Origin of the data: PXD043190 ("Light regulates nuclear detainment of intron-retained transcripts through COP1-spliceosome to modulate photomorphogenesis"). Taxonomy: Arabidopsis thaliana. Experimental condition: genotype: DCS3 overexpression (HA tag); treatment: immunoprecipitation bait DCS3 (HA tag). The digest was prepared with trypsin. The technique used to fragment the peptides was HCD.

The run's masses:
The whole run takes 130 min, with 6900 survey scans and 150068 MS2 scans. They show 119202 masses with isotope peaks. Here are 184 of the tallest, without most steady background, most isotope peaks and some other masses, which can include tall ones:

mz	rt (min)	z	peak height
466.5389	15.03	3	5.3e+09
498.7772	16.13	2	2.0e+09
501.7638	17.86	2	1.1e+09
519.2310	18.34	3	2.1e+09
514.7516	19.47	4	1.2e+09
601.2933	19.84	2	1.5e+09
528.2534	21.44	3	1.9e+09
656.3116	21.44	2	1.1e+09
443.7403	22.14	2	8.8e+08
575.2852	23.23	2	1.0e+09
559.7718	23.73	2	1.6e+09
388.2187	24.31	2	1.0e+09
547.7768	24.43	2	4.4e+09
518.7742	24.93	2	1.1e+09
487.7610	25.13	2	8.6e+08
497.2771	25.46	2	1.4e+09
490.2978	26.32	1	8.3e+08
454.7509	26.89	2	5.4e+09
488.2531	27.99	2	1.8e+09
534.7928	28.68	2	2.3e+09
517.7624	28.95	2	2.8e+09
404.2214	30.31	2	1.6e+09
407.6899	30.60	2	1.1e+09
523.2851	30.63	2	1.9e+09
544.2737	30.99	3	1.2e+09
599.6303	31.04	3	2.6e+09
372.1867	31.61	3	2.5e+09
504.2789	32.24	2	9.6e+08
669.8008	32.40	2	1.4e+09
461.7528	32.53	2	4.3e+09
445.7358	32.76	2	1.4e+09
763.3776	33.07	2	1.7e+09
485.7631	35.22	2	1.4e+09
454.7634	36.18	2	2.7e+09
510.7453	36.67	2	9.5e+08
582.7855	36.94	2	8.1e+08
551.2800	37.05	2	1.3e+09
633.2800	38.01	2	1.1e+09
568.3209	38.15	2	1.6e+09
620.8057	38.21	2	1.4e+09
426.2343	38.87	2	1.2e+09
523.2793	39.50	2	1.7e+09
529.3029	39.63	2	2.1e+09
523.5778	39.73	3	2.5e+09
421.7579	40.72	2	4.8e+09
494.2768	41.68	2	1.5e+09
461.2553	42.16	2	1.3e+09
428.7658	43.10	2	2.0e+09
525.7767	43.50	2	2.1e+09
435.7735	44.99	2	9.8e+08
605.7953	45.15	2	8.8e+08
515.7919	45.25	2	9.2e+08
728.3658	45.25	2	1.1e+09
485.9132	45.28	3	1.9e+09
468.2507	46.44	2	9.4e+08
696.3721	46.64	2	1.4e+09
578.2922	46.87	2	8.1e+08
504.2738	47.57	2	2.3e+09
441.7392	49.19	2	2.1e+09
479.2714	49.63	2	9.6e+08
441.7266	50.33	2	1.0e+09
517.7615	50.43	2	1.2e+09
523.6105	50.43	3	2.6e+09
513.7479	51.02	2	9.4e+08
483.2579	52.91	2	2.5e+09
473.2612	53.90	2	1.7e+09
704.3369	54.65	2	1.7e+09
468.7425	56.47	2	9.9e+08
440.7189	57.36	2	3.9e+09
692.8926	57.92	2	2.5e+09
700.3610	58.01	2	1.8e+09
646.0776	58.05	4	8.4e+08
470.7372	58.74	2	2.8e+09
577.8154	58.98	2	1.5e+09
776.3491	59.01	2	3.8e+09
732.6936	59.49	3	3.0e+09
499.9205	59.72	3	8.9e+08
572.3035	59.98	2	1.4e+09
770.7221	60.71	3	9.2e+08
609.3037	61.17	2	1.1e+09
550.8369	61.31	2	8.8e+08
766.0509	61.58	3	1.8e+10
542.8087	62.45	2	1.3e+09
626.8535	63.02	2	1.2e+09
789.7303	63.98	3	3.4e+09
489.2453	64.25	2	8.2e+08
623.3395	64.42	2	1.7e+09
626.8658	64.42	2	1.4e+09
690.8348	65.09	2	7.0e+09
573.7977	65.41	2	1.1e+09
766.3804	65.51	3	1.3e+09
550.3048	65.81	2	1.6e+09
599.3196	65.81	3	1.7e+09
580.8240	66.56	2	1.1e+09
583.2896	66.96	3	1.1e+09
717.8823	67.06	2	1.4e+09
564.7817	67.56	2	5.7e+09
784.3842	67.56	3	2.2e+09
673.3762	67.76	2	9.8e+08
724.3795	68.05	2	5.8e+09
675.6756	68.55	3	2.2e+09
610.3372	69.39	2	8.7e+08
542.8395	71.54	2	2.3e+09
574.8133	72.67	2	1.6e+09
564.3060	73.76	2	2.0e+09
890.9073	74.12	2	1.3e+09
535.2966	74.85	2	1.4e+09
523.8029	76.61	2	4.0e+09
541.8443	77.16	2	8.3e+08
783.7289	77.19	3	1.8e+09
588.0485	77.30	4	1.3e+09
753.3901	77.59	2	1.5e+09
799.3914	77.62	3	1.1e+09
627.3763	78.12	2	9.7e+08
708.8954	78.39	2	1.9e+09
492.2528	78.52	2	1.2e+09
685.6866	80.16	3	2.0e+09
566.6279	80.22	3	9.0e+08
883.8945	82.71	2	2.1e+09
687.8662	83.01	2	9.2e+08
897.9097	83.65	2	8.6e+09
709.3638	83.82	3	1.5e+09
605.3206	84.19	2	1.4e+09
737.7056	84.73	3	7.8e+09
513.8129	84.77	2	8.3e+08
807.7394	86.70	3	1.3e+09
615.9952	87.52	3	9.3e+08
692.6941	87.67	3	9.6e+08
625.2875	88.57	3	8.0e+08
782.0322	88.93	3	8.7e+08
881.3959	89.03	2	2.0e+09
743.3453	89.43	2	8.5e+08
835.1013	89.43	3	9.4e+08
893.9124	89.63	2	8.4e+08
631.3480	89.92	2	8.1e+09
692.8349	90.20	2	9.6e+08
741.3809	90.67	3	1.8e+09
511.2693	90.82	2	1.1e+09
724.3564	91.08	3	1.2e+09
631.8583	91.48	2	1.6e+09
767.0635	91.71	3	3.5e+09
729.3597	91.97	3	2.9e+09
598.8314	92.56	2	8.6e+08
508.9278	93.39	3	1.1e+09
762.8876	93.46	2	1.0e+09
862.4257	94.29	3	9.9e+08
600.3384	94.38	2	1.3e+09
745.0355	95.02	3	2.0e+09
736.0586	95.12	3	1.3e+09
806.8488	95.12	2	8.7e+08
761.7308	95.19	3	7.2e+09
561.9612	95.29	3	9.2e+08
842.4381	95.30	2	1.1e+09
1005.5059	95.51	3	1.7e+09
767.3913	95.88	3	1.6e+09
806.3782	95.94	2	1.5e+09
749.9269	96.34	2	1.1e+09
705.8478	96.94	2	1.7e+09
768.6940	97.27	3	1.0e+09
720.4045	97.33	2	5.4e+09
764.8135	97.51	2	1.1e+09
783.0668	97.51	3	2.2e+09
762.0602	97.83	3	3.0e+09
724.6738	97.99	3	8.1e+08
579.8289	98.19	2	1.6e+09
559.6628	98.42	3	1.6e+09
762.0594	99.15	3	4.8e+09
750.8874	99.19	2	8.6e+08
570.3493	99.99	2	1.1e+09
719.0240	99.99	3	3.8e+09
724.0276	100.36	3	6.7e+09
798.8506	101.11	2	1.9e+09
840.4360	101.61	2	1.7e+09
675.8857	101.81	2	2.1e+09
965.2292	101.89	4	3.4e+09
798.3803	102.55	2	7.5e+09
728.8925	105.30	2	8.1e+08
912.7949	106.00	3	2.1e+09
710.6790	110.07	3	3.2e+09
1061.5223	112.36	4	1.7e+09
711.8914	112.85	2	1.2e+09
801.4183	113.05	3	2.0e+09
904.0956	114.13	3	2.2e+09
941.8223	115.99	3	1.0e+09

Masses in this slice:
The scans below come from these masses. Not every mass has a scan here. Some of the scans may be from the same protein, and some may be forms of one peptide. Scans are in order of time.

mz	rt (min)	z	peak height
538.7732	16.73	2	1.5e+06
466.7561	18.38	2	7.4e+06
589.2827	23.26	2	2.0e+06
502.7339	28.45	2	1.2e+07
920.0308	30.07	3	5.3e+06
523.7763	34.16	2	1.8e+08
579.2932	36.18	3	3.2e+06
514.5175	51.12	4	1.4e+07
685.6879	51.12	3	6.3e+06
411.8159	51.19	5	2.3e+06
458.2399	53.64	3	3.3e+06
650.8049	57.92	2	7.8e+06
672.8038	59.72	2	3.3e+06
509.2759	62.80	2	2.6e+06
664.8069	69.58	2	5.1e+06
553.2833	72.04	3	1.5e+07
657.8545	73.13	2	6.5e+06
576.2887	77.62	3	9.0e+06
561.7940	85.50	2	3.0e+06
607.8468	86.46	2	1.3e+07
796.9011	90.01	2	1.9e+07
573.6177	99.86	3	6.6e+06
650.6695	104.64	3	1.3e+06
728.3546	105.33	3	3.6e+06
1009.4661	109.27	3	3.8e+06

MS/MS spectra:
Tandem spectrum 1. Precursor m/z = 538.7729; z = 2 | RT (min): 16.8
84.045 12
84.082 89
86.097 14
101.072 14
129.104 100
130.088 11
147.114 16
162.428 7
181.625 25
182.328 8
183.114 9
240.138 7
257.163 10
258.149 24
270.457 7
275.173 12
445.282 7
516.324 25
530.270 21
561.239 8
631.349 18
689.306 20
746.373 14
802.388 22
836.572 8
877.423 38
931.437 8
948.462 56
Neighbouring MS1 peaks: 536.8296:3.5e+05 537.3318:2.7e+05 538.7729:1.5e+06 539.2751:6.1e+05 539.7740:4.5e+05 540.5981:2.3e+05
Sequences that fit:
* KAMDDAGLQK (99%)
Protein: Heat shock 70 kDa protein BIP2 (BIP2, Q39043) (or a close relative)
Assignments:
84.045 12 imm Q-NH3
84.082 89 imm K-NH3
86.097 14 imm L/I
101.072 14 imm Q
129.104 100 y1-H2O
130.088 11 y1-NH3
147.114 16 y1
162.428 7 none
181.625 25 none
182.328 8 none
183.114 9 b2-NH3
240.138 7 none
257.163 10 y2-H2O
258.149 24 y2-NH3
270.457 7 none
275.173 12 y2
445.282 7 y4
516.324 25 y5
530.270 21 precursor-NH3^2
561.239 8 b5
631.349 18 y6
689.306 20 b7
746.373 14 y7
802.388 22 b8
836.572 8 none
877.423 38 y8
931.437 8 y9-NH3
948.462 56 y9

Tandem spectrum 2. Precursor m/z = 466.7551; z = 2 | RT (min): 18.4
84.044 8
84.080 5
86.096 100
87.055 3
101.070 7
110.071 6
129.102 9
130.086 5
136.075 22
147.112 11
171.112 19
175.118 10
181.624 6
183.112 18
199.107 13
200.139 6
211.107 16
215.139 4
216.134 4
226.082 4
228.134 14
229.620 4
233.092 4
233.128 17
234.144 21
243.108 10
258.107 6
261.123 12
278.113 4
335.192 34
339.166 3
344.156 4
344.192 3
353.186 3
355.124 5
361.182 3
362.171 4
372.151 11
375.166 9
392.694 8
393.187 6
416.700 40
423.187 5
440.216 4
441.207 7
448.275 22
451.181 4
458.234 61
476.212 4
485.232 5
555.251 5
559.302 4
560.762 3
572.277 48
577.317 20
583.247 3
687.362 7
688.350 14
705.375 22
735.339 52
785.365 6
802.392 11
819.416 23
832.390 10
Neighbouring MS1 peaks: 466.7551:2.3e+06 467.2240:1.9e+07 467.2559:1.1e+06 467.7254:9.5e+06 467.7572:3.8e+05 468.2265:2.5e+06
Sequences that fit:
* LNQEITSK (99%)
Protein: Acetyl-coenzyme A carboxylase carboxyl transferase subunit alpha, chloroplastic (CAC3, Q9LD43)
Assignments:
84.044 8 imm E-H2O
84.080 5 imm K-NH3
86.096 100 imm L/I
87.055 3 imm N
101.070 7 imm Q
110.071 6 none
129.102 9 y1-H2O
130.086 5 y1-NH3
136.075 22 none
147.112 11 y1
171.112 19 none
175.118 10 none
181.624 6 none
183.112 18 none
199.107 13 none
200.139 6 a2
211.107 16 b2-NH3
215.139 4 internal IT
216.134 4 y2-H2O
226.082 4 none
228.134 14 b2
229.620 4 none
233.092 4 none
233.128 17 none
234.144 21 y2
243.108 10 internal NQ
258.107 6 internal QE
261.123 12 none
278.113 4 none
335.192 34 y3
339.166 3 b3-NH3
344.156 4 none
344.192 3 none
353.186 3 none
355.124 5 none
361.182 3 none
362.171 4 none
372.151 11 internal NQE
375.166 9 none
392.694 8 none
393.187 6 none
416.700 40 none
423.187 5 none
440.216 4 none
441.207 7 none
448.275 22 y4
451.181 4 none
458.234 61 none
476.212 4 none
485.232 5 b4
555.251 5 none
559.302 4 y5-H2O
560.762 3 none
572.277 48 none
577.317 20 y5
583.247 3 none
687.362 7 y6-H2O
688.350 14 y6-NH3
705.375 22 y6
735.339 52 none
785.365 6 none
802.392 11 y7-NH3
819.416 23 y7
832.390 10 none

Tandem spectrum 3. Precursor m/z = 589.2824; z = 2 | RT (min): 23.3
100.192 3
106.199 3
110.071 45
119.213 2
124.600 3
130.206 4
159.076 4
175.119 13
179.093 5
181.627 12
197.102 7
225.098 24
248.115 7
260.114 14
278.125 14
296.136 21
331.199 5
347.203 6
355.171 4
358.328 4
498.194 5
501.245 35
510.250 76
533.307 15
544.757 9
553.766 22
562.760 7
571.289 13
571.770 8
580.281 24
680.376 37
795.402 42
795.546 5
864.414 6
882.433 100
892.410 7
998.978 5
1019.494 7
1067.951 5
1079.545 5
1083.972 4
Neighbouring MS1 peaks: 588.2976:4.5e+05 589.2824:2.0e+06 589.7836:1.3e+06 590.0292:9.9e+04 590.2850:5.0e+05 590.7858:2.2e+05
Sequences that fit:
* ASHSDFSVTAR (99%)
Protein: Sterol 14-demethylase (CYP51G1, Q9SAA9)
Assignments:
100.192 3 none
106.199 3 none
110.071 45 imm H
119.213 2 none
124.600 3 none
130.206 4 none
159.076 4 b2
175.119 13 y1
179.093 5 none
181.627 12 none
197.102 7 internal SH-CO
225.098 24 internal SH
248.115 7 none
260.114 14 none
278.125 14 b3-H2O
296.136 21 b3
331.199 5 none
347.203 6 y3
355.171 4 none
358.328 4 none
498.194 5 b5
501.245 35 y9-H2O^2
510.250 76 y9^2
533.307 15 y5
544.757 9 y10-H2O^2
553.766 22 y10^2
562.760 7 none
571.289 13 none
571.770 8 none
580.281 24 precursor-H2O^2
680.376 37 y6
795.402 42 y7
795.546 5 none
864.414 6 none
882.433 100 y8
892.410 7 none
998.978 5 none
1019.494 7 y9
1067.951 5 none
1079.545 5 none
1083.972 4 none

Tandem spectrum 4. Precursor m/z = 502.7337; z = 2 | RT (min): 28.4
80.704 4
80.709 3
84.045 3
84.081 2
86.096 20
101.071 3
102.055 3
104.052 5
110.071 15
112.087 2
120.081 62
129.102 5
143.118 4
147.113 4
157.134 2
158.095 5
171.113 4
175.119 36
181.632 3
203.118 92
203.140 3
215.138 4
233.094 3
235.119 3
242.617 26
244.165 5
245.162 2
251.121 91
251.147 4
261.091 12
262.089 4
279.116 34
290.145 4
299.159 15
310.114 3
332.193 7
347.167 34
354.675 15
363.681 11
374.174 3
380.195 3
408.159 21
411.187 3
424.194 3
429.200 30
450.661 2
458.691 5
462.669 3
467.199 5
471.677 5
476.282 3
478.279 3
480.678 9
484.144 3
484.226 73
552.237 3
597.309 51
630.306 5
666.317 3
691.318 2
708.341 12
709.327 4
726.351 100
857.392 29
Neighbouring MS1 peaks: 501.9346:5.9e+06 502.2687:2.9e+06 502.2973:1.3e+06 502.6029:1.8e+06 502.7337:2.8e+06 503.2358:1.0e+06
Sequences that fit:
* FMELHGDR (99%)
Protein: Acetyl-coenzyme A carboxylase carboxyl transferase subunit alpha, chloroplastic (CAC3, Q9LD43)
Assignments:
80.704 4 none
80.709 3 none
84.045 3 imm E-H2O
84.081 2 none
86.096 20 imm L/I
101.071 3 none
102.055 3 imm E
104.052 5 imm M
110.071 15 imm H
112.087 2 imm R-NH3
120.081 62 imm F
129.102 5 none
143.118 4 none
147.113 4 none
157.134 2 none
158.095 5 none
171.113 4 none
175.119 36 y1
181.632 3 none
203.118 92 none
203.140 3 none
215.138 4 none
233.094 3 internal ME-CO
235.119 3 none
242.617 26 y4^2
244.165 5 none
245.162 2 none
251.121 91 a2
251.147 4 none
261.091 12 internal ME
262.089 4 none
279.116 34 b2
290.145 4 y2
299.159 15 y5^2
310.114 3 internal HGD
332.193 7 none
347.167 34 y3
354.675 15 y6-H2O^2
363.681 11 y6^2
374.174 3 internal MEL
380.195 3 internal ELH
408.159 21 b3
411.187 3 none
424.194 3 none
429.200 30 y7^2
450.661 2 none
458.691 5 none
462.669 3 none
467.199 5 y4-NH3
471.677 5 none
476.282 3 none
478.279 3 none
480.678 9 none
484.144 3 none
484.226 73 y4
552.237 3 none
597.309 51 y5
630.306 5 none
666.317 3 none
691.318 2 none
708.341 12 y6-H2O
709.327 4 y6-NH3
726.351 100 y6
857.392 29 y7

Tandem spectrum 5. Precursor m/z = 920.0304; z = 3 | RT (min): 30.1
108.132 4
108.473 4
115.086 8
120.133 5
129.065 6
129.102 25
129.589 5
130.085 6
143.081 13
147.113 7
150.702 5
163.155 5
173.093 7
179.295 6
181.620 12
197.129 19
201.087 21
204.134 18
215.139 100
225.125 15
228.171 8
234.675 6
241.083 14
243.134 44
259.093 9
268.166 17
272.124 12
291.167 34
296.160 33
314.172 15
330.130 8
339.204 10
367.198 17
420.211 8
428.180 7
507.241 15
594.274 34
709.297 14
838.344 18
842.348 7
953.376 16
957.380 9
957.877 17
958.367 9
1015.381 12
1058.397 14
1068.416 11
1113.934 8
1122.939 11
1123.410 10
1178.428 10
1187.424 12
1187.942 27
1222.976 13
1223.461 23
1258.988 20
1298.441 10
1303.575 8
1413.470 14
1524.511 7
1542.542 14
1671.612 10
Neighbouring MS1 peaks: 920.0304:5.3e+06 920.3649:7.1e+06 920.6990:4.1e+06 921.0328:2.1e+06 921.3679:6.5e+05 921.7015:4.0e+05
Sequences that fit:
* ELAAEESDGSVKEDDDDDEDSSESGK (99%)
Protein: Acetyl-coenzyme A carboxylase carboxyl transferase subunit alpha, chloroplastic (CAC3, Q9LD43)
Assignments:
108.132 4 none
108.473 4 none
115.086 8 internal AA-CO
120.133 5 none
129.065 6 none
129.102 25 y1-H2O
129.589 5 none
130.085 6 y1-NH3
143.081 13 internal AA
147.113 7 y1
150.702 5 none
163.155 5 none
173.093 7 internal AE-CO
179.295 6 none
181.620 12 none
197.129 19 none
201.087 21 internal AE
204.134 18 y2
215.139 100 a2
225.125 15 b2-H2O
228.171 8 internal VK
234.675 6 none
241.083 14 internal EE-H2O
243.134 44 b2
259.093 9 internal EE
268.166 17 none
272.124 12 internal AAE
291.167 34 y3
296.160 33 b3-H2O
314.172 15 b3
330.130 8 internal AEE
339.204 10 none
367.198 17 b4-H2O
420.211 8 y4
428.180 7 none
507.241 15 y5
594.274 34 y6
709.297 14 y7
838.344 18 y8
842.348 7 none
953.376 16 y9
957.380 9 y18^2
957.877 17 y18^2 isotope
958.367 9 none
1015.381 12 none
1058.397 14 y20^2
1068.416 11 y10
1113.934 8 y21-H2O^2
1122.939 11 y21^2
1123.410 10 none
1178.428 10 y22-H2O^2
1187.424 12 y22^2
1187.942 27 none
1222.976 13 y23^2
1223.461 23 none
1258.988 20 none
1298.441 10 y12
1303.575 8 none
1413.470 14 y13
1524.511 7 y14-H2O
1542.542 14 y14
1671.612 10 none

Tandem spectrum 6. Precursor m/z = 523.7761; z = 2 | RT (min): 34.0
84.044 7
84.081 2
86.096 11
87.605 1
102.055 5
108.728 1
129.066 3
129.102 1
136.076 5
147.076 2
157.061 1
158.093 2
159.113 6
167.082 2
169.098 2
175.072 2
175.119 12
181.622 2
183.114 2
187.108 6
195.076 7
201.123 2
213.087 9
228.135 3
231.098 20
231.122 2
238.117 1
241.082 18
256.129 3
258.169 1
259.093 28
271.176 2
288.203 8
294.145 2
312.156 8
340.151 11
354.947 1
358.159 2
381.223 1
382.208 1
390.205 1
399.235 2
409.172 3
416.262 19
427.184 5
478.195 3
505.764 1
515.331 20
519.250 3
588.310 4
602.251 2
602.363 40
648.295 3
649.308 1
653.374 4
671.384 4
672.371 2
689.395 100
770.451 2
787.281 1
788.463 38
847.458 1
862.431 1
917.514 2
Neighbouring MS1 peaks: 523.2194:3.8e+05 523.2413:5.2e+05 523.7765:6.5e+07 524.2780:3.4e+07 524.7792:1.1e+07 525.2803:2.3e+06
Sequences that fit:
* EEVSSVQLR (99%)
Protein: Carotene epsilon-monooxygenase, chloroplastic (CYP97C1, Q6TBX7)
Assignments:
84.044 7 imm E-H2O
84.081 2 none
86.096 11 imm L/I
87.605 1 none
102.055 5 a1
108.728 1 none
129.066 3 none
129.102 1 none
136.076 5 none
147.076 2 internal SS-CO
157.061 1 internal SS-H2O
158.093 2 y1-NH3
159.113 6 internal VS-CO
167.082 2 none
169.098 2 internal VS-H2O
175.072 2 internal SS
175.119 12 y1
181.622 2 none
183.114 2 none
187.108 6 internal VS
195.076 7 none
201.123 2 none
213.087 9 none
228.135 3 internal VQ
231.098 20 a2
231.122 2 none
238.117 1 none
241.082 18 b2-H2O
256.129 3 none
258.169 1 y4^2
259.093 28 b2
271.176 2 y2-NH3
288.203 8 y2
294.145 2 none
312.156 8 none
340.151 11 b3-H2O
354.947 1 none
358.159 2 b3
381.223 1 none
382.208 1 none
390.205 1 none
399.235 2 y3-NH3
409.172 3 none
416.262 19 y3
427.184 5 b4-H2O
478.195 3 none
505.764 1 none
515.331 20 y4
519.250 3 none
588.310 4 none
602.251 2 none
602.363 40 y5
648.295 3 none
649.308 1 none
653.374 4 none
671.384 4 y6-H2O
672.371 2 y6-NH3
689.395 100 y6
770.451 2 y7-H2O
787.281 1 none
788.463 38 y7
847.458 1 none
862.431 1 none
917.514 2 y8

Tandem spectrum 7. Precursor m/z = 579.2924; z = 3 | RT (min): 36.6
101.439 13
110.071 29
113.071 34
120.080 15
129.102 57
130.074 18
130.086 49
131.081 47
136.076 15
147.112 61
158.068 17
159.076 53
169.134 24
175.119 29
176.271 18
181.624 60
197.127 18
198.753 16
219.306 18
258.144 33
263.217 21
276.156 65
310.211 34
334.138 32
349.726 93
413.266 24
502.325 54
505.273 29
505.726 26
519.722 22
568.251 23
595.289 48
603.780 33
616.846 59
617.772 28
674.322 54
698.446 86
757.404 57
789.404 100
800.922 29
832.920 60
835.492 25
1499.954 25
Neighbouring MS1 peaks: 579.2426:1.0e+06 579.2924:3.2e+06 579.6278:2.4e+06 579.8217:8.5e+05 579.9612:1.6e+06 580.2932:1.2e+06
Sequences that fit:
* ASSEEHLM[Oxidation]HPVLIEK (99%)
Protein: Acetyl-coenzyme A carboxylase carboxyl transferase subunit alpha, chloroplastic (CAC3, Q9LD43)
Assignments:
101.439 13 none
110.071 29 imm H
113.071 34 none
120.080 15 none
129.102 57 y1-H2O
130.074 18 none
130.086 49 y1-NH3
131.081 47 a2
136.076 15 none
147.112 61 y1
158.068 17 none
159.076 53 b2
169.134 24 internal PV-CO
175.119 29 none
176.271 18 none
181.624 60 none
197.127 18 internal PV
198.753 16 none
219.306 18 none
258.144 33 y2-H2O
263.217 21 none
276.156 65 y2
310.211 34 internal PVL
334.138 32 none
349.726 93 y6^2
413.266 24 none
502.325 54 y4
505.273 29 none
505.726 26 none
519.722 22 b9^2
568.251 23 b10^2
595.289 48 none
603.780 33 none
616.846 59 y10^2
617.772 28 none
674.322 54 b12^2
698.446 86 y6
757.404 57 y13-CH4SO^2
789.404 100 y13^2
800.922 29 y14-CH4SO^2
832.920 60 y14^2
835.492 25 none
1499.954 25 none

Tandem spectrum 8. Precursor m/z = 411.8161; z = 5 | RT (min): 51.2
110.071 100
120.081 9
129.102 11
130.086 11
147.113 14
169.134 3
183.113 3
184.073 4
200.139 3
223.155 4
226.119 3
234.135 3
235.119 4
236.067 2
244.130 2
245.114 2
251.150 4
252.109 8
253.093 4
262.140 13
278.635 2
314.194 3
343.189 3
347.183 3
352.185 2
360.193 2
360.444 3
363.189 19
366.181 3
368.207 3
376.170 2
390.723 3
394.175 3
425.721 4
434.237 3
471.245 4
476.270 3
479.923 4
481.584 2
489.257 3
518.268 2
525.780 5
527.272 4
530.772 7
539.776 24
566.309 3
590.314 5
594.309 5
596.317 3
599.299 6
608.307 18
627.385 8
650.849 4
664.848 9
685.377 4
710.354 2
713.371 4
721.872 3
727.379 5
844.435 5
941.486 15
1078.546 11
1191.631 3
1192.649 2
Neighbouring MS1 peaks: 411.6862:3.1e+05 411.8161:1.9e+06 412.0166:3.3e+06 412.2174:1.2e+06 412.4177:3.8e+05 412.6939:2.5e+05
Sequences that fit:
* HPNRPTFLDHIHNITDK (99%)
Protein: Acetyl-coenzyme A carboxylase carboxyl transferase subunit alpha, chloroplastic (CAC3, Q9LD43)
Assignments:
110.071 100 imm H
120.081 9 imm F
129.102 11 y1-H2O
130.086 11 y1-NH3
147.113 14 y1
169.134 3 none
183.113 3 none
184.073 4 none
200.139 3 none
223.155 4 internal HI-CO
226.119 3 none
234.135 3 none
235.119 4 b2
236.067 2 none
244.130 2 y2-H2O
245.114 2 y2-NH3
251.150 4 internal HI
252.109 8 internal HN
253.093 4 internal DH
262.140 13 y2
278.635 2 none
314.194 3 none
343.189 3 none
347.183 3 none
352.185 2 b6^2
360.193 2 none
360.444 3 none
363.189 19 y3
366.181 3 internal LDH
368.207 3 internal PNR
376.170 2 none
390.723 3 none
394.175 3 none
425.721 4 b7^2
434.237 3 none
471.245 4 none
476.270 3 y4
479.923 4 none
481.584 2 none
489.257 3 y8^2
518.268 2 none
525.780 5 none
527.272 4 b13^3
530.772 7 b9-H2O^2
539.776 24 b9^2
566.309 3 internal PNRPT
590.314 5 y5
594.309 5 y10-H2O^2
596.317 3 none
599.299 6 b10-H2O^2
608.307 18 b10^2
627.385 8 none
650.849 4 none
664.848 9 b11^2
685.377 4 none
710.354 2 y6-NH3
713.371 4 internal PNRPTF
721.872 3 none
727.379 5 y6
844.435 5 none
941.486 15 none
1078.546 11 b9
1191.631 3 none
1192.649 2 none

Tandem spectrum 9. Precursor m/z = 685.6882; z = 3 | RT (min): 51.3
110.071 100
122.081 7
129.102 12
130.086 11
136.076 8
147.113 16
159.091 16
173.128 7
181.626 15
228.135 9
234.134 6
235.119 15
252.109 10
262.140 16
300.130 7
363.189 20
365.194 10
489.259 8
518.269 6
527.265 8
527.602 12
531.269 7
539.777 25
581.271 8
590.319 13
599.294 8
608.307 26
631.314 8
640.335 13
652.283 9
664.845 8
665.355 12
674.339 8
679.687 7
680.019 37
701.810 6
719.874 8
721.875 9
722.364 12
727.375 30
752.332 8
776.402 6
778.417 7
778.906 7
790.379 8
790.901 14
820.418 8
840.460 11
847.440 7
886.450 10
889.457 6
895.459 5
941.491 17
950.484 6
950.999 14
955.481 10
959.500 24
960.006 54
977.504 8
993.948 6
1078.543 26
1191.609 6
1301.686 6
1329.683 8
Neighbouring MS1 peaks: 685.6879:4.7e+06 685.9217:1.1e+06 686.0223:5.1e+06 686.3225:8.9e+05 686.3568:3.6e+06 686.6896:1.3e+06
Same neutral mass as scan 8, in a different charge state and at about the same time. Recurring here: scan 8's b10^2, b11^2, y1, y2, y3, y5, y6 and y8^2.
Sequences that fit:
* HPNRPTFLDHIHNITDK (99%)
Protein: Acetyl-coenzyme A carboxylase carboxyl transferase subunit alpha, chloroplastic (CAC3, Q9LD43)
Assignments:
110.071 100 imm H
122.081 7 none
129.102 12 y1-H2O
130.086 11 y1-NH3
136.076 8 none
147.113 16 y1
159.091 16 none
173.128 7 none
181.626 15 none
228.135 9 internal NI
234.134 6 none
235.119 15 b2
252.109 10 internal HN
262.140 16 y2
300.130 7 none
363.189 20 y3
365.194 10 internal IHN
489.259 8 y8^2
518.269 6 none
527.265 8 none
527.602 12 none
531.269 7 b9-NH3^2
539.777 25 b9^2
581.271 8 none
590.319 13 y5
599.294 8 b10-H2O^2
608.307 26 b10^2
631.314 8 none
640.335 13 none
652.283 9 none
664.845 8 b11^2
665.355 12 none
674.339 8 none
679.687 7 precursor-H2O^3
680.019 37 precursor-NH3^3
701.810 6 none
719.874 8 none
721.875 9 none
722.364 12 none
727.375 30 y6
752.332 8 none
776.402 6 none
778.417 7 none
778.906 7 none
790.379 8 none
790.901 14 none
820.418 8 none
840.460 11 y7
847.440 7 none
886.450 10 none
889.457 6 none
895.459 5 none
941.491 17 none
950.484 6 y16-H2O^2
950.999 14 y16-NH3^2
955.481 10 none
959.500 24 y16^2
960.006 54 y16^2 isotope
977.504 8 y8
993.948 6 none
1078.543 26 b9
1191.609 6 none
1301.686 6 none
1329.683 8 none

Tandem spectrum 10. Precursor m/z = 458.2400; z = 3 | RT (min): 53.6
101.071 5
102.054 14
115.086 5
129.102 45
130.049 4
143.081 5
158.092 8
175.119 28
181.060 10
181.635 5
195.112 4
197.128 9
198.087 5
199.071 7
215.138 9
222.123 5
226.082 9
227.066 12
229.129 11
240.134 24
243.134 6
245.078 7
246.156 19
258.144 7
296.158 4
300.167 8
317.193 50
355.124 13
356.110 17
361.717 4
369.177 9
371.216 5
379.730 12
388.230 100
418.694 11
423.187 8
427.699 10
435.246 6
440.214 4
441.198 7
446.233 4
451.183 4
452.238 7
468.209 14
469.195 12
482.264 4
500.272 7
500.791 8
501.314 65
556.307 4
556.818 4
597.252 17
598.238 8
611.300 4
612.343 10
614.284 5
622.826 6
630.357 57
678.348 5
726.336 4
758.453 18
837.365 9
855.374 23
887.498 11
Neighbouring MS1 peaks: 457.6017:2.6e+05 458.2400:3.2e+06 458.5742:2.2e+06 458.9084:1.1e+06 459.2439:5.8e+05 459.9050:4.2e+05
Sequences that fit:
* QDELEKELAAAR (99%)
Protein: Acetyl-coenzyme A carboxylase carboxyl transferase subunit alpha, chloroplastic (CAC3, Q9LD43)
Assignments:
101.071 5 a1
102.054 14 imm E
115.086 5 internal AA-CO
129.102 45 none
130.049 4 none
143.081 5 internal AA
158.092 8 y1-NH3
175.119 28 y1
181.060 10 none
181.635 5 none
195.112 4 none
197.128 9 none
198.087 5 none
199.071 7 none
215.138 9 internal EL-CO
222.123 5 none
226.082 9 b2-H2O
227.066 12 b2-NH3
229.129 11 y2-NH3
240.134 24 internal EK-H2O
243.134 6 internal EL
245.078 7 internal DE
246.156 19 y2
258.144 7 internal EK
296.158 4 none
300.167 8 y3-NH3
317.193 50 y3
355.124 13 b3-H2O
356.110 17 b3-NH3
361.717 4 none
369.177 9 none
371.216 5 y7-NH3^2
379.730 12 y7^2
388.230 100 y4
418.694 11 none
423.187 8 none
427.699 10 b7-H2O^2
435.246 6 y8-H2O^2
440.214 4 none
441.198 7 none
446.233 4 none
451.183 4 none
452.238 7 precursor-H2O^3
468.209 14 b4-H2O
469.195 12 b4-NH3
482.264 4 none
500.272 7 internal ELEK
500.791 8 y9^2
501.314 65 y5
556.307 4 y10-H2O^2
556.818 4 none
597.252 17 b5-H2O
598.238 8 b5-NH3
611.300 4 none
612.343 10 y6-H2O
614.284 5 none
622.826 6 y11^2
630.357 57 y6
678.348 5 none
726.336 4 b6-NH3
758.453 18 y7
837.365 9 none
855.374 23 b7-NH3
887.498 11 y8

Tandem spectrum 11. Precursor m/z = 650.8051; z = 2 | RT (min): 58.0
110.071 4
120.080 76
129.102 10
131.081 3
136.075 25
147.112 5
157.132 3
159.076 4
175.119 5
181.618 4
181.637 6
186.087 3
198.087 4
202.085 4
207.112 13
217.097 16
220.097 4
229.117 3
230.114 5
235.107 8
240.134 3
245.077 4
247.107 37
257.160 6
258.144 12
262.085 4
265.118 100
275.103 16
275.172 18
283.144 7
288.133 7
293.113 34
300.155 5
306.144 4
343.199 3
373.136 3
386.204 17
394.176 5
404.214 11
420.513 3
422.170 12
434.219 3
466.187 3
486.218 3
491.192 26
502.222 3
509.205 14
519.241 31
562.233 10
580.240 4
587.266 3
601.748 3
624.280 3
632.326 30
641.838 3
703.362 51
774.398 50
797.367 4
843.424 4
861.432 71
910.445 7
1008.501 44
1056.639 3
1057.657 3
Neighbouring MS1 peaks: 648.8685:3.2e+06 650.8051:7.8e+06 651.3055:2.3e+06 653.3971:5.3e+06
Sequences that fit:
* EYFSAALDEQK (99%)
Protein: Sterol 14-demethylase (CYP51G1, Q9SAA9)
Assignments:
110.071 4 none
120.080 76 imm F
129.102 10 y1-H2O
131.081 3 internal SA-CO
136.075 25 imm Y
147.112 5 y1
157.132 3 none
159.076 4 internal SA
175.119 5 none
181.618 4 none
181.637 6 none
186.087 3 none
198.087 4 none
202.085 4 none
207.112 13 internal FS-CO
217.097 16 internal FS-H2O
220.097 4 none
229.117 3 internal LD
230.114 5 internal SAA
235.107 8 internal FS
240.134 3 none
245.077 4 internal DE
247.107 37 none
257.160 6 y2-H2O
258.144 12 y2-NH3
262.085 4 none
265.118 100 a2
275.103 16 b2-H2O
275.172 18 y2
283.144 7 none
288.133 7 internal FSA-H2O
293.113 34 b2
300.155 5 internal ALD
306.144 4 internal FSA
343.199 3 internal SAAL
373.136 3 internal DEQ
386.204 17 y3-H2O
394.176 5 none
404.214 11 y3
420.513 3 none
422.170 12 b3-H2O
434.219 3 none
466.187 3 none
486.218 3 internal LDEQ
491.192 26 none
502.222 3 none
509.205 14 b4-H2O
519.241 31 y4
562.233 10 none
580.240 4 b5-H2O
587.266 3 none
601.748 3 none
624.280 3 none
632.326 30 y5
641.838 3 none
703.362 51 y6
774.398 50 y7
797.367 4 none
843.424 4 y8-H2O
861.432 71 y8
910.445 7 none
1008.501 44 y9
1056.639 3 none
1057.657 3 none

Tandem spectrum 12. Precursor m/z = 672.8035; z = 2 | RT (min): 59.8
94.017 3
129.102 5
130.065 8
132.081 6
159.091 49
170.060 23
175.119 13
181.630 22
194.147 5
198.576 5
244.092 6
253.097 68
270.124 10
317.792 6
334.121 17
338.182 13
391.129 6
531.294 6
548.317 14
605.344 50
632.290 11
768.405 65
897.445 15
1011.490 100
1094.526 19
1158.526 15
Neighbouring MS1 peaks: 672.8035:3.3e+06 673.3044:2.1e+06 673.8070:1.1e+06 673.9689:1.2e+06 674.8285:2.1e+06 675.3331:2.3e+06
Sequences that fit:
* WM[Oxidation]NEYGPIYR (99%)
Protein: Carotene epsilon-monooxygenase, chloroplastic (CYP97C1, Q6TBX7)
Assignments:
94.017 3 none
129.102 5 none
130.065 8 none
132.081 6 none
159.091 49 imm W
170.060 23 none
175.119 13 y1
181.630 22 none
194.147 5 none
198.576 5 none
244.092 6 internal NE
253.097 68 none
270.124 10 b2-CH4SO
317.792 6 none
334.121 17 b2
338.182 13 y2
391.129 6 internal M[Oxidation]NE
531.294 6 y4-NH3
548.317 14 y4
605.344 50 y5
632.290 11 none
768.405 65 y6
897.445 15 y7
1011.490 100 y8
1094.526 19 y9-CH4SO
1158.526 15 y9

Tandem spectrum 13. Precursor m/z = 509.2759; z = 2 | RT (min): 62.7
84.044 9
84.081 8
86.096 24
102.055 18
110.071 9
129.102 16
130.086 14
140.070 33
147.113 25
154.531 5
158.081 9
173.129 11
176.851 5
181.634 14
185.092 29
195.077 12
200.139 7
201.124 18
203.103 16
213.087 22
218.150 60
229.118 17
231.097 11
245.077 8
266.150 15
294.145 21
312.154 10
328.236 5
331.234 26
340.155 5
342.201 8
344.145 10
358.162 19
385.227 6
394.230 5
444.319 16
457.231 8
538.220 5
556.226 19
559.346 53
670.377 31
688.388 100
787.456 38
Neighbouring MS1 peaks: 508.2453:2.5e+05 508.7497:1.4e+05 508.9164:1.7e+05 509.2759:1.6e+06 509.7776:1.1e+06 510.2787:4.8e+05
Sequences that fit:
* ETVEDLIAK (99%)
Protein: Carotene epsilon-monooxygenase, chloroplastic (CYP97C1, Q6TBX7)
Assignments:
84.044 9 imm E-H2O
84.081 8 imm K-NH3
86.096 24 imm L/I
102.055 18 a1
110.071 9 none
129.102 16 y1-H2O
130.086 14 y1-NH3
140.070 33 none
147.113 25 y1
154.531 5 none
158.081 9 none
173.129 11 none
176.851 5 none
181.634 14 none
185.092 29 none
195.077 12 none
200.139 7 y2-H2O
201.124 18 y2-NH3
203.103 16 a2
213.087 22 b2-H2O
218.150 60 y2
229.118 17 internal VE
231.097 11 b2
245.077 8 internal ED
266.150 15 none
294.145 21 none
312.154 10 b3-H2O
328.236 5 none
331.234 26 y3
340.155 5 none
342.201 8 internal DLI
344.145 10 internal VED
358.162 19 internal EDL
385.227 6 y7-H2O^2
394.230 5 y7^2
444.319 16 y4
457.231 8 internal VEDL
538.220 5 none
556.226 19 b5-H2O
559.346 53 y5
670.377 31 y6-H2O
688.388 100 y6
787.456 38 y7

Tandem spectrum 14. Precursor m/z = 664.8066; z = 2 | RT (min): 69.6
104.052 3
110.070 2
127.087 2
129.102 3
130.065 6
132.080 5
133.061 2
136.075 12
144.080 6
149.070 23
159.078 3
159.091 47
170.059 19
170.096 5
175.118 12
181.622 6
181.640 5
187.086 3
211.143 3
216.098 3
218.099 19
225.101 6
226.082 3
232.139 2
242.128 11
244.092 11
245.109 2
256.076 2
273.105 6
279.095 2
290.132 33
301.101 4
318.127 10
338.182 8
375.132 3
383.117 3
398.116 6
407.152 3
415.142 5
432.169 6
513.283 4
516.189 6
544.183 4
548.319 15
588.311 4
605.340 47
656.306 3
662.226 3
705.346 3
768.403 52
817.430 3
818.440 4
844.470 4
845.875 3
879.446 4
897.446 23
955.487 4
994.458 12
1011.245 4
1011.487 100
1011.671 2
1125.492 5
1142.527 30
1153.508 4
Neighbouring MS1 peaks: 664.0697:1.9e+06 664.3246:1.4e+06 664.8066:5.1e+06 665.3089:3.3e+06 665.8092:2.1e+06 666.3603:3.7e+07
Compared with scan 12, this peptide measures about 15.99 Da lighter. Shared peaks include scan 12's y1, y2, y4, y5, y6, y7 and y8. Moved by the same mass: scan 12's b2 to 318.127, y9 to 1142.527.
Sequences that fit:
* WMNEYGPIYR (99%)
Protein: Carotene epsilon-monooxygenase, chloroplastic (CYP97C1, Q6TBX7)
Assignments:
104.052 3 imm M
110.070 2 none
127.087 2 none
129.102 3 none
130.065 6 none
132.080 5 none
133.061 2 none
136.075 12 imm Y
144.080 6 none
149.070 23 none
159.078 3 none
159.091 47 imm W
170.059 19 none
170.096 5 none
175.118 12 y1
181.622 6 none
181.640 5 none
187.086 3 none
211.143 3 internal PI
216.098 3 internal NE-CO
218.099 19 none
225.101 6 none
226.082 3 internal NE-H2O
232.139 2 none
242.128 11 none
244.092 11 internal NE
245.109 2 none
256.076 2 none
273.105 6 none
279.095 2 none
290.132 33 a2
301.101 4 none
318.127 10 b2
338.182 8 y2
375.132 3 internal MNE
383.117 3 none
398.116 6 none
407.152 3 none
415.142 5 b3-NH3
432.169 6 b3
513.283 4 none
516.189 6 none
544.183 4 b4-NH3
548.319 15 y4
588.311 4 y5-NH3
605.340 47 y5
656.306 3 none
662.226 3 none
705.346 3 none
768.403 52 y6
817.430 3 none
818.440 4 none
844.470 4 none
845.875 3 none
879.446 4 none
897.446 23 y7
955.487 4 none
994.458 12 y8-NH3
1011.245 4 none
1011.487 100 y8
1011.671 2 none
1125.492 5 y9-NH3
1142.527 30 y9
1153.508 4 none

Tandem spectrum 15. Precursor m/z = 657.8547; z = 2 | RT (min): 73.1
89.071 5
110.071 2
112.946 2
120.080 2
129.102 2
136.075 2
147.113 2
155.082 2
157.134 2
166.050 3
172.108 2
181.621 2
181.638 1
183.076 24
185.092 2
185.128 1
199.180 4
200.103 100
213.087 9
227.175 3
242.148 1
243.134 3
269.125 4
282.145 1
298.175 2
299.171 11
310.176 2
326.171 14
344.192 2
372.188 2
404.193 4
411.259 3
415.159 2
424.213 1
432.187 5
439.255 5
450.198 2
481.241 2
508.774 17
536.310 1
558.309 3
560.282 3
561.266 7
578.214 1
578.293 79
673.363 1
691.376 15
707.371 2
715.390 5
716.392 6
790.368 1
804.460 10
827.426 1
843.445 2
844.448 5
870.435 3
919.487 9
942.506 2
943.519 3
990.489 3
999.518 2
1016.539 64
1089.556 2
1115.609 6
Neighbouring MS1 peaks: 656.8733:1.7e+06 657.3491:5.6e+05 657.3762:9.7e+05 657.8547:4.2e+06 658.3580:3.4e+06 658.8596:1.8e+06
Sequences that fit:
* AQVPDILPGNYK (99%)
Protein: Carotene epsilon-monooxygenase, chloroplastic (CYP97C1, Q6TBX7)
Assignments:
89.071 5 none
110.071 2 none
112.946 2 none
120.080 2 none
129.102 2 y1-H2O
136.075 2 imm Y
147.113 2 y1
155.082 2 internal PG
157.134 2 none
166.050 3 none
172.108 2 a2
181.621 2 none
181.638 1 none
183.076 24 b2-NH3
185.092 2 internal PD-CO
185.128 1 none
199.180 4 internal IL-CO
200.103 100 b2
213.087 9 internal PD
227.175 3 internal IL
242.148 1 none
243.134 3 none
269.125 4 internal PGN
282.145 1 b3-NH3
298.175 2 none
299.171 11 b3
310.176 2 y2
326.171 14 internal PDI
344.192 2 none
372.188 2 none
404.193 4 none
411.259 3 none
415.159 2 none
424.213 1 none
432.187 5 internal PGNY
439.255 5 internal PDIL
450.198 2 none
481.241 2 y4
508.774 17 y9^2
536.310 1 internal PDILP
558.309 3 y10^2
560.282 3 none
561.266 7 y5-NH3
578.214 1 none
578.293 79 y5
673.363 1 none
691.376 15 y6
707.371 2 none
715.390 5 none
716.392 6 none
790.368 1 none
804.460 10 y7
827.426 1 none
843.445 2 none
844.448 5 none
870.435 3 none
919.487 9 y8
942.506 2 none
943.519 3 none
990.489 3 none
999.518 2 y9-NH3
1016.539 64 y9
1089.556 2 none
1115.609 6 y10

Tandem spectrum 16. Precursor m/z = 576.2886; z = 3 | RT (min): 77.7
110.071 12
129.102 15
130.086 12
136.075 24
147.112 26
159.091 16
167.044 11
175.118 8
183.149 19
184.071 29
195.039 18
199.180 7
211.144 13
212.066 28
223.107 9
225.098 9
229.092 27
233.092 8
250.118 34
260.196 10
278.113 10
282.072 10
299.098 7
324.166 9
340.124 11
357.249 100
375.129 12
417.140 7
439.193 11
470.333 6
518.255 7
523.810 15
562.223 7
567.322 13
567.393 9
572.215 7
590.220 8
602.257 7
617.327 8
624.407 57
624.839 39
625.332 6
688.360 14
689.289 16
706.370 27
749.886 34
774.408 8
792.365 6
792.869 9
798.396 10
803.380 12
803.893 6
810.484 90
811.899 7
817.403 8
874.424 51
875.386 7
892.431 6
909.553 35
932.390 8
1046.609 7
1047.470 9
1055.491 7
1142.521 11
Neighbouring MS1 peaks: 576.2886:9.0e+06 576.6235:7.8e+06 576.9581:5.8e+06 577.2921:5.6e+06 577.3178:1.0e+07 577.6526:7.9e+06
Sequences that fit:
* NNSYDSHVWGPLPLK (99%)
Protein: Chloroplast processing peptidase (PLSP1, Q8H0W1)
Assignments:
110.071 12 imm H
129.102 15 y1-H2O
130.086 12 y1-NH3
136.075 24 imm Y
147.112 26 y1
159.091 16 imm W
167.044 11 none
175.118 8 none
183.149 19 internal PL-CO
184.071 29 none
195.039 18 none
199.180 7 none
211.144 13 internal PL
212.066 28 b2-NH3
223.107 9 none
225.098 9 internal SH
229.092 27 b2
233.092 8 none
250.118 34 none
260.196 10 y2
278.113 10 none
282.072 10 none
299.098 7 b3-NH3
324.166 9 internal SHV
340.124 11 internal DSH
357.249 100 y3
375.129 12 none
417.140 7 none
439.193 11 internal DSHV
470.333 6 y4
518.255 7 none
523.810 15 y9^2
562.223 7 none
567.322 13 y10^2
567.393 9 none
572.215 7 none
590.220 8 none
602.257 7 none
617.327 8 none
624.407 57 y6
624.839 39 y11^2
625.332 6 none
688.360 14 none
689.289 16 none
706.370 27 y12^2
749.886 34 y13^2
774.408 8 none
792.365 6 none
792.869 9 none
798.396 10 y14-NH3^2
803.380 12 none
803.893 6 none
810.484 90 y7
811.899 7 none
817.403 8 none
874.424 51 none
875.386 7 none
892.431 6 none
909.553 35 y8
932.390 8 none
1046.609 7 y9
1047.470 9 none
1055.491 7 none
1142.521 11 none

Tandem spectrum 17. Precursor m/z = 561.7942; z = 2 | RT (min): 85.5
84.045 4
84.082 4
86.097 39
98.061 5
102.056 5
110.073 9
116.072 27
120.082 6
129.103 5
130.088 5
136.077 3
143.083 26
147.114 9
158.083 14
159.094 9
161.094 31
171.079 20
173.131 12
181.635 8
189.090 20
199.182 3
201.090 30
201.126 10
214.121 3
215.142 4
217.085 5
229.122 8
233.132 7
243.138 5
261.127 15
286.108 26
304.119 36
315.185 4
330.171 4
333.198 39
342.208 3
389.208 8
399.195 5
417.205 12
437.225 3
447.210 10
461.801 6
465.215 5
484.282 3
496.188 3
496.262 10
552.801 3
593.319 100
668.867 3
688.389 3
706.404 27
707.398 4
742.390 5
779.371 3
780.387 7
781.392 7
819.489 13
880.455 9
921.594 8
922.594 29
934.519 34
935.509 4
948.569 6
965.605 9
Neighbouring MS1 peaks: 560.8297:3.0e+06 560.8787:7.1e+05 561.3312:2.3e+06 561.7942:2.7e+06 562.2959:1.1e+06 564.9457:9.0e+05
Sequences that fit:
* STDLLPYWK (99%)
Protein: Carotene epsilon-monooxygenase, chloroplastic (CYP97C1, Q6TBX7)
Assignments:
84.045 4 none
84.082 4 imm K-NH3
86.097 39 imm L/I
98.061 5 none
102.056 5 none
110.073 9 none
116.072 27 none
120.082 6 none
129.103 5 y1-H2O
130.088 5 y1-NH3
136.077 3 imm Y
143.083 26 none
147.114 9 y1
158.083 14 none
159.094 9 imm W
161.094 31 a2
171.079 20 b2-H2O
173.131 12 none
181.635 8 none
189.090 20 b2
199.182 3 none
201.090 30 none
201.126 10 internal DL-CO
214.121 3 none
215.142 4 none
217.085 5 internal TD
229.122 8 internal DL
233.132 7 internal PY-CO
243.138 5 none
261.127 15 internal PY
286.108 26 b3-H2O
304.119 36 b3
315.185 4 y2-H2O
330.171 4 internal TDL
333.198 39 y2
342.208 3 internal DLL
389.208 8 a4
399.195 5 b4-H2O
417.205 12 b4
437.225 3 none
447.210 10 internal PYW
461.801 6 none
465.215 5 none
484.282 3 none
496.188 3 none
496.262 10 y3
552.801 3 precursor-H2O^2
593.319 100 y4
668.867 3 none
688.389 3 none
706.404 27 y5
707.398 4 none
742.390 5 none
779.371 3 none
780.387 7 none
781.392 7 none
819.489 13 y6
880.455 9 none
921.594 8 none
922.594 29 none
934.519 34 y7
935.509 4 none
948.569 6 none
965.605 9 none

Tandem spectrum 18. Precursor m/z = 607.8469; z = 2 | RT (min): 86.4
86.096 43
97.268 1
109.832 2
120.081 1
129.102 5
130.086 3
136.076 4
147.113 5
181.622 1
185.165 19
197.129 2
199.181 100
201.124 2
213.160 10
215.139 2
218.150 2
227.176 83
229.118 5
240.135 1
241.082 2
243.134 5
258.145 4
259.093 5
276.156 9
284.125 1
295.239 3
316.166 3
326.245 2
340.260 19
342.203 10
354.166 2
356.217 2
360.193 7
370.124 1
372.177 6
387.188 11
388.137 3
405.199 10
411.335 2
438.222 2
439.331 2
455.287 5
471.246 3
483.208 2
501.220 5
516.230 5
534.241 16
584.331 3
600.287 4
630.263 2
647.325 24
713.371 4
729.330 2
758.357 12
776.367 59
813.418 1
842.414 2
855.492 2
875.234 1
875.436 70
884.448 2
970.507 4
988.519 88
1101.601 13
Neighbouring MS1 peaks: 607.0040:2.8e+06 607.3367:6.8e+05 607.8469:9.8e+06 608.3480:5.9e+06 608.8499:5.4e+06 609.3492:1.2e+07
Sequences that fit:
* LLEEDLILEK (90%)
Protein: DEK-C domain-containing protein (AXX17_At1g40450, A0A178W981)
Assignments:
86.096 43 imm L/I
97.268 1 none
109.832 2 none
120.081 1 none
129.102 5 y1-H2O
130.086 3 y1-NH3
136.076 4 none
147.113 5 y1
181.622 1 none
185.165 19 none
197.129 2 none
199.181 100 a2
201.124 2 internal DL-CO
213.160 10 none
215.139 2 internal LE-CO
218.150 2 none
227.176 83 b2
229.118 5 internal DL
240.135 1 none
241.082 2 internal EE-H2O
243.134 5 internal LE
258.145 4 y2-H2O
259.093 5 internal EE
276.156 9 y2
284.125 1 none
295.239 3 none
316.166 3 none
326.245 2 none
340.260 19 internal LIL
342.203 10 internal DLI
354.166 2 internal LEE-H2O
356.217 2 b3
360.193 7 none
370.124 1 none
372.177 6 internal LEE
387.188 11 none
388.137 3 none
405.199 10 none
411.335 2 none
438.222 2 none
439.331 2 none
455.287 5 internal DLIL
471.246 3 internal EDLI
483.208 2 none
501.220 5 none
516.230 5 none
534.241 16 none
584.331 3 none
600.287 4 b5
630.263 2 none
647.325 24 none
713.371 4 b6
729.330 2 none
758.357 12 none
776.367 59 none
813.418 1 none
842.414 2 none
855.492 2 none
875.234 1 none
875.436 70 none
884.448 2 none
970.507 4 y8-H2O
988.519 88 y8
1101.601 13 y9

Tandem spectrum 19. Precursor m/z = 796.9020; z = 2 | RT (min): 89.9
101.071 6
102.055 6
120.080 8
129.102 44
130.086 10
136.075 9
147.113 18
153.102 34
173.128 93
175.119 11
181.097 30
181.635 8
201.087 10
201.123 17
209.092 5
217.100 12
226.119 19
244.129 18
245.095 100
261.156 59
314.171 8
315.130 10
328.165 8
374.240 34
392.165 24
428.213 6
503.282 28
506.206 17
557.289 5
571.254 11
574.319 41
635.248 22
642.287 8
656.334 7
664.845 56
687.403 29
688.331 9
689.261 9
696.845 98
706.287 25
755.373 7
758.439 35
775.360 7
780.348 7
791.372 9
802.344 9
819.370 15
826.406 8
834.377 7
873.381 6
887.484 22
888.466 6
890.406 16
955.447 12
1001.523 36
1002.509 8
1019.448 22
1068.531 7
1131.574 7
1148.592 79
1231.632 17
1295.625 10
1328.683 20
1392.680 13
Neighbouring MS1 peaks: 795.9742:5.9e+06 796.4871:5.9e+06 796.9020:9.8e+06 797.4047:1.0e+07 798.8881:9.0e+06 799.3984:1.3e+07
Sequences that fit: unassigned

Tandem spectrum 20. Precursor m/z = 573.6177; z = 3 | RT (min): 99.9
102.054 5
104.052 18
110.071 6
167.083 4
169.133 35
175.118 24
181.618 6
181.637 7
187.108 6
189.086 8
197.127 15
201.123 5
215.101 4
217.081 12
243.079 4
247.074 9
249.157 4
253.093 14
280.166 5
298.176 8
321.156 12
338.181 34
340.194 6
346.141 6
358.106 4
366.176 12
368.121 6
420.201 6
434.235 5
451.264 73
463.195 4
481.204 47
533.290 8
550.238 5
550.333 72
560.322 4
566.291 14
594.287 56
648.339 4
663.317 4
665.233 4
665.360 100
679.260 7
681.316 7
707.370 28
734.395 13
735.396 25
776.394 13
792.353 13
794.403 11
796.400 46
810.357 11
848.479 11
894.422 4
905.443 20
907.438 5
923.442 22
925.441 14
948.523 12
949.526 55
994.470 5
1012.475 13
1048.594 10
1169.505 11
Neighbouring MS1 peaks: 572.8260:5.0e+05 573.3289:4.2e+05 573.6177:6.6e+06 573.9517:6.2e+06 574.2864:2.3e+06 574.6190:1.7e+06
Sequences that fit:
* IDHDILSEMDVLYR (99%)
Protein: Sterol 14-demethylase (CYP51G1, Q9SAA9)
Assignments:
102.054 5 imm E
104.052 18 imm M
110.071 6 imm H
167.083 4 none
169.133 35 none
175.118 24 y1
181.618 6 none
181.637 7 none
187.108 6 internal DV-CO
189.086 8 internal SE-CO
197.127 15 none
201.123 5 a2
215.101 4 internal DV
217.081 12 internal SE
243.079 4 none
247.074 9 internal MD
249.157 4 none
253.093 14 internal DH
280.166 5 none
298.176 8 none
321.156 12 y2-NH3
338.181 34 y2
340.194 6 none
346.141 6 internal MDV
358.106 4 none
366.176 12 b3
368.121 6 internal DHD
420.201 6 none
434.235 5 y3-NH3
451.264 73 y3
463.195 4 b4-H2O
481.204 47 b4
533.290 8 none
550.238 5 none
550.333 72 y4
560.322 4 none
566.291 14 a5
594.287 56 b5
648.339 4 y5-NH3
663.317 4 none
665.233 4 none
665.360 100 y5
679.260 7 none
681.316 7 none
707.370 28 b6
734.395 13 none
735.396 25 none
776.394 13 b7-H2O
792.353 13 none
794.403 11 b7
796.400 46 y6
810.357 11 none
848.479 11 none
894.422 4 none
905.443 20 none
907.438 5 y7-H2O
923.442 22 b8
925.441 14 y7
948.523 12 none
949.526 55 none
994.470 5 y8-H2O
1012.475 13 y8
1048.594 10 none
1169.505 11 b10

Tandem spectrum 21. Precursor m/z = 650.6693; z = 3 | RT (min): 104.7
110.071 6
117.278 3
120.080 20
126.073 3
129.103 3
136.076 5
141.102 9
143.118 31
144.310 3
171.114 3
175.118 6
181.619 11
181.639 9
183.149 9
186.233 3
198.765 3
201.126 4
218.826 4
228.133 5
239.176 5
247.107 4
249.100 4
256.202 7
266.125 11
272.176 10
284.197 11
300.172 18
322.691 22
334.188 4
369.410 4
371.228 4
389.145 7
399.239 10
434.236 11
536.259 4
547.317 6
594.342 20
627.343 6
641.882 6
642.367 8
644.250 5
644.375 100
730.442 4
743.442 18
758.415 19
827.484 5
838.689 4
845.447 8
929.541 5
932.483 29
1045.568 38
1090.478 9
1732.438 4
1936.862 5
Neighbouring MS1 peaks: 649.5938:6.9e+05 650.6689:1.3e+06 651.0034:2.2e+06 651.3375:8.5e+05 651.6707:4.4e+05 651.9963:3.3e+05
Sequences that fit:
* IWVFSGDTDSVVPITGTR (90%)
Protein: Serine carboxypeptidase-like 26 (SCPL26, Q9ZQQ0)
Assignments:
110.071 6 none
117.278 3 none
120.080 20 imm F
126.073 3 none
129.103 3 none
136.076 5 none
141.102 9 none
143.118 31 none
144.310 3 none
171.114 3 none
175.118 6 y1
181.619 11 none
181.639 9 none
183.149 9 none
186.233 3 none
198.765 3 none
201.126 4 none
218.826 4 none
228.133 5 none
239.176 5 none
247.107 4 none
249.100 4 none
256.202 7 none
266.125 11 none
272.176 10 a2
284.197 11 none
300.172 18 b2
322.691 22 y6^2
334.188 4 none
369.410 4 none
371.228 4 none
389.145 7 none
399.239 10 b3
434.236 11 y4
536.259 4 none
547.317 6 y5
594.342 20 none
627.343 6 y6-NH3
641.882 6 none
642.367 8 none
644.250 5 none
644.375 100 y6
730.442 4 none
743.442 18 y7
758.415 19 none
827.484 5 none
838.689 4 none
845.447 8 none
929.541 5 y9
932.483 29 none
1045.568 38 none
1090.478 9 b10-H2O
1732.438 4 none
1936.862 5 none

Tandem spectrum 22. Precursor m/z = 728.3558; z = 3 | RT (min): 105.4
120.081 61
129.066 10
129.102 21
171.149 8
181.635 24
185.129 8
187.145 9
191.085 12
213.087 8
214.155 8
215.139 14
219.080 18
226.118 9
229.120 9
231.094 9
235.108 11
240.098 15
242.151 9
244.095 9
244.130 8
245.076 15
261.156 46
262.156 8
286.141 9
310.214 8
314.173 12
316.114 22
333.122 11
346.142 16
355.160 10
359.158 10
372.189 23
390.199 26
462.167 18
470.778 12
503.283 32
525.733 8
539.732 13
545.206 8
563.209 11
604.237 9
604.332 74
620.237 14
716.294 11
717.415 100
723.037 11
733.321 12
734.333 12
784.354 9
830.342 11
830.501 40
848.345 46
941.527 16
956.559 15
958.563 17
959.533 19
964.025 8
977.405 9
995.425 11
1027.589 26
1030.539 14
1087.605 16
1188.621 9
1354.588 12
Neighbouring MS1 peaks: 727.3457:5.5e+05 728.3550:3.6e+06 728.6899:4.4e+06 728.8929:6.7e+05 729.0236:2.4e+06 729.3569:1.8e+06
Sequences that fit:
* M[Oxidation]ANETGLDFTEQIITLENK (99%)
Protein: Acetyl-coenzyme A carboxylase carboxyl transferase subunit alpha, chloroplastic (CAC3, Q9LD43)
Assignments:
120.081 61 imm F
129.066 10 none
129.102 21 y1-H2O
171.149 8 none
181.635 24 none
185.129 8 none
187.145 9 internal IT-CO
191.085 12 a2
213.087 8 none
214.155 8 internal QI-CO
215.139 14 internal IT
219.080 18 b2
226.118 9 none
229.120 9 internal LD
231.094 9 none
235.108 11 none
240.098 15 none
242.151 9 internal QI
244.095 9 internal NE
244.130 8 y2-NH3
245.076 15 none
261.156 46 y2
262.156 8 none
286.141 9 internal GLD
310.214 8 none
314.173 12 none
316.114 22 none
333.122 11 b3
346.142 16 none
355.160 10 none
359.158 10 internal TEQ
372.189 23 y3-H2O
390.199 26 y3
462.167 18 b4
470.778 12 y8-H2O^2
503.283 32 y4
525.733 8 none
539.732 13 none
545.206 8 b5-H2O
563.209 11 b5
604.237 9 none
604.332 74 y5
620.237 14 b6
716.294 11 b7-NH3
717.415 100 y6
723.037 11 none
733.321 12 b7
734.333 12 none
784.354 9 b8-CH4SO
830.342 11 b8-H2O
830.501 40 y7
848.345 46 b8
941.527 16 y8-NH3
956.559 15 none
958.563 17 y8
959.533 19 none
964.025 8 none
977.405 9 b9-H2O
995.425 11 b9
1027.589 26 none
1030.539 14 none
1087.605 16 y9
1188.621 9 none
1354.588 12 none

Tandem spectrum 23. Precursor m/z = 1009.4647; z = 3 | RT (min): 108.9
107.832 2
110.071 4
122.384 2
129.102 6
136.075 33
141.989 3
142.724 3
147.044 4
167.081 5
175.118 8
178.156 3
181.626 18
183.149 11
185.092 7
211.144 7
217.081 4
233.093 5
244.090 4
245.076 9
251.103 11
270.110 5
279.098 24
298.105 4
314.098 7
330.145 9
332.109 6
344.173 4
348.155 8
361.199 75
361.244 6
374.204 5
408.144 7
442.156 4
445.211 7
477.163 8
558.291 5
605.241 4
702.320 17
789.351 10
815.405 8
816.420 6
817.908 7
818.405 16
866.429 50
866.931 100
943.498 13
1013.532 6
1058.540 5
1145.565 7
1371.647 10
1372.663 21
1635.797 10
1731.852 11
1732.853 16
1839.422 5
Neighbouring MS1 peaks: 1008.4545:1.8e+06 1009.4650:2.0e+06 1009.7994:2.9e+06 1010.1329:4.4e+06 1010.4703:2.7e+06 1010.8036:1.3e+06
Sequences that fit:
* YDESAGDPSYPIPPGFQFDKLPEDWR (90%)
Protein: hypothetical protein (AXX17_At1g48980, A0A178W6Q7)
Assignments:
107.832 2 none
110.071 4 none
122.384 2 none
129.102 6 none
136.075 33 imm Y
141.989 3 none
142.724 3 none
147.044 4 none
167.081 5 internal PS-H2O
175.118 8 y1
178.156 3 none
181.626 18 none
183.149 11 internal PI-CO
185.092 7 internal PS
211.144 7 internal PI
217.081 4 internal ES
233.093 5 none
244.090 4 none
245.076 9 internal DE
251.103 11 a2
270.110 5 internal GDP
279.098 24 b2
298.105 4 none
314.098 7 internal DES-H2O
330.145 9 internal PSY-H2O
332.109 6 internal DES
344.173 4 y2-NH3
348.155 8 internal PSY
361.199 75 y2
361.244 6 none
374.204 5 none
408.144 7 b3
442.156 4 none
445.211 7 internal PSYP
477.163 8 b4-H2O
558.291 5 internal PSYPI
605.241 4 none
702.320 17 y5
789.351 10 none
815.405 8 y6
816.420 6 none
817.908 7 y13^2
818.405 16 none
866.429 50 y14^2
866.931 100 y14^2 isotope
943.498 13 y7
1013.532 6 none
1058.540 5 y8
1145.565 7 none
1371.647 10 none
1372.663 21 none
1635.797 10 none
1731.852 11 y14
1732.853 16 y14 isotope
1839.422 5 none

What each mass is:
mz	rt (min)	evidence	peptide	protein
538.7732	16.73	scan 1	KAMDDAGLQK	BIP2 (or a close relative)
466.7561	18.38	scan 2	LNQEITSK	CAC3
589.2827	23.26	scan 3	ASHSDFSVTAR	CYP51G1
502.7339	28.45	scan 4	FMELHGDR	CAC3
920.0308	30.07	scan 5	ELAAEESDGSVKEDDDDDEDSSESGK	CAC3
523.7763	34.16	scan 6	EEVSSVQLR	CYP97C1
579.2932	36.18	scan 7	ASSEEHLM[Oxidation]HPVLIEK	CAC3
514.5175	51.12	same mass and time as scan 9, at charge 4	HPNRPTFLDHIHNITDK	CAC3
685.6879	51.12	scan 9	HPNRPTFLDHIHNITDK	CAC3
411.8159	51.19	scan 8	HPNRPTFLDHIHNITDK	CAC3
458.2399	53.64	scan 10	QDELEKELAAAR	CAC3
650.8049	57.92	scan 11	EYFSAALDEQK	CYP51G1
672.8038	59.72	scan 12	WM[Oxidation]NEYGPIYR	CYP97C1
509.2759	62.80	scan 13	ETVEDLIAK	CYP97C1
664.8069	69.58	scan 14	WMNEYGPIYR	CYP97C1
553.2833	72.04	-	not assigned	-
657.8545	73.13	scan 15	AQVPDILPGNYK	CYP97C1
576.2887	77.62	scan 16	NNSYDSHVWGPLPLK	PLSP1
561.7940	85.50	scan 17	STDLLPYWK	CYP97C1
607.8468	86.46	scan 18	LLEEDLILEK	DEK-C domain-containing protein (A0A178W981)
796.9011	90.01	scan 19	not assigned	-
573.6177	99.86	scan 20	IDHDILSEMDVLYR	CYP51G1
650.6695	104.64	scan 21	IWVFSGDTDSVVPITGTR	SCPL26
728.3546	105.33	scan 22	M[Oxidation]ANETGLDFTEQIITLENK	CAC3
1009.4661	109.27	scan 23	YDESAGDPSYPIPPGFQFDKLPEDWR	hypothetical protein (A0A178W6Q7)

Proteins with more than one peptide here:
- Scans 2, 4, 5, 7, 8, 9, 10 and 22: 7 peptides of Acetyl-coenzyme A carboxylase carboxyl transferase subunit alpha, chloroplastic (CAC3, Q9LD43). These scans cover residues 117-135, 158-182, 501-515, 655-662 and 723-760 of its 769 residues.
- Scans 3, 11 and 20: 3 peptides of Sterol 14-demethylase (CYP51G1, Q9SAA9). These scans cover residues 309-319, 329-342 and 360-370 of its 488 residues.
- Scans 6, 12, 13, 14, 15 and 17: 5 peptides of Carotene epsilon-monooxygenase, chloroplastic (CYP97C1, Q6TBX7). These scans cover residues 104-113, 257-265, 288-296, 330-338 and 418-429 of its 539 residues.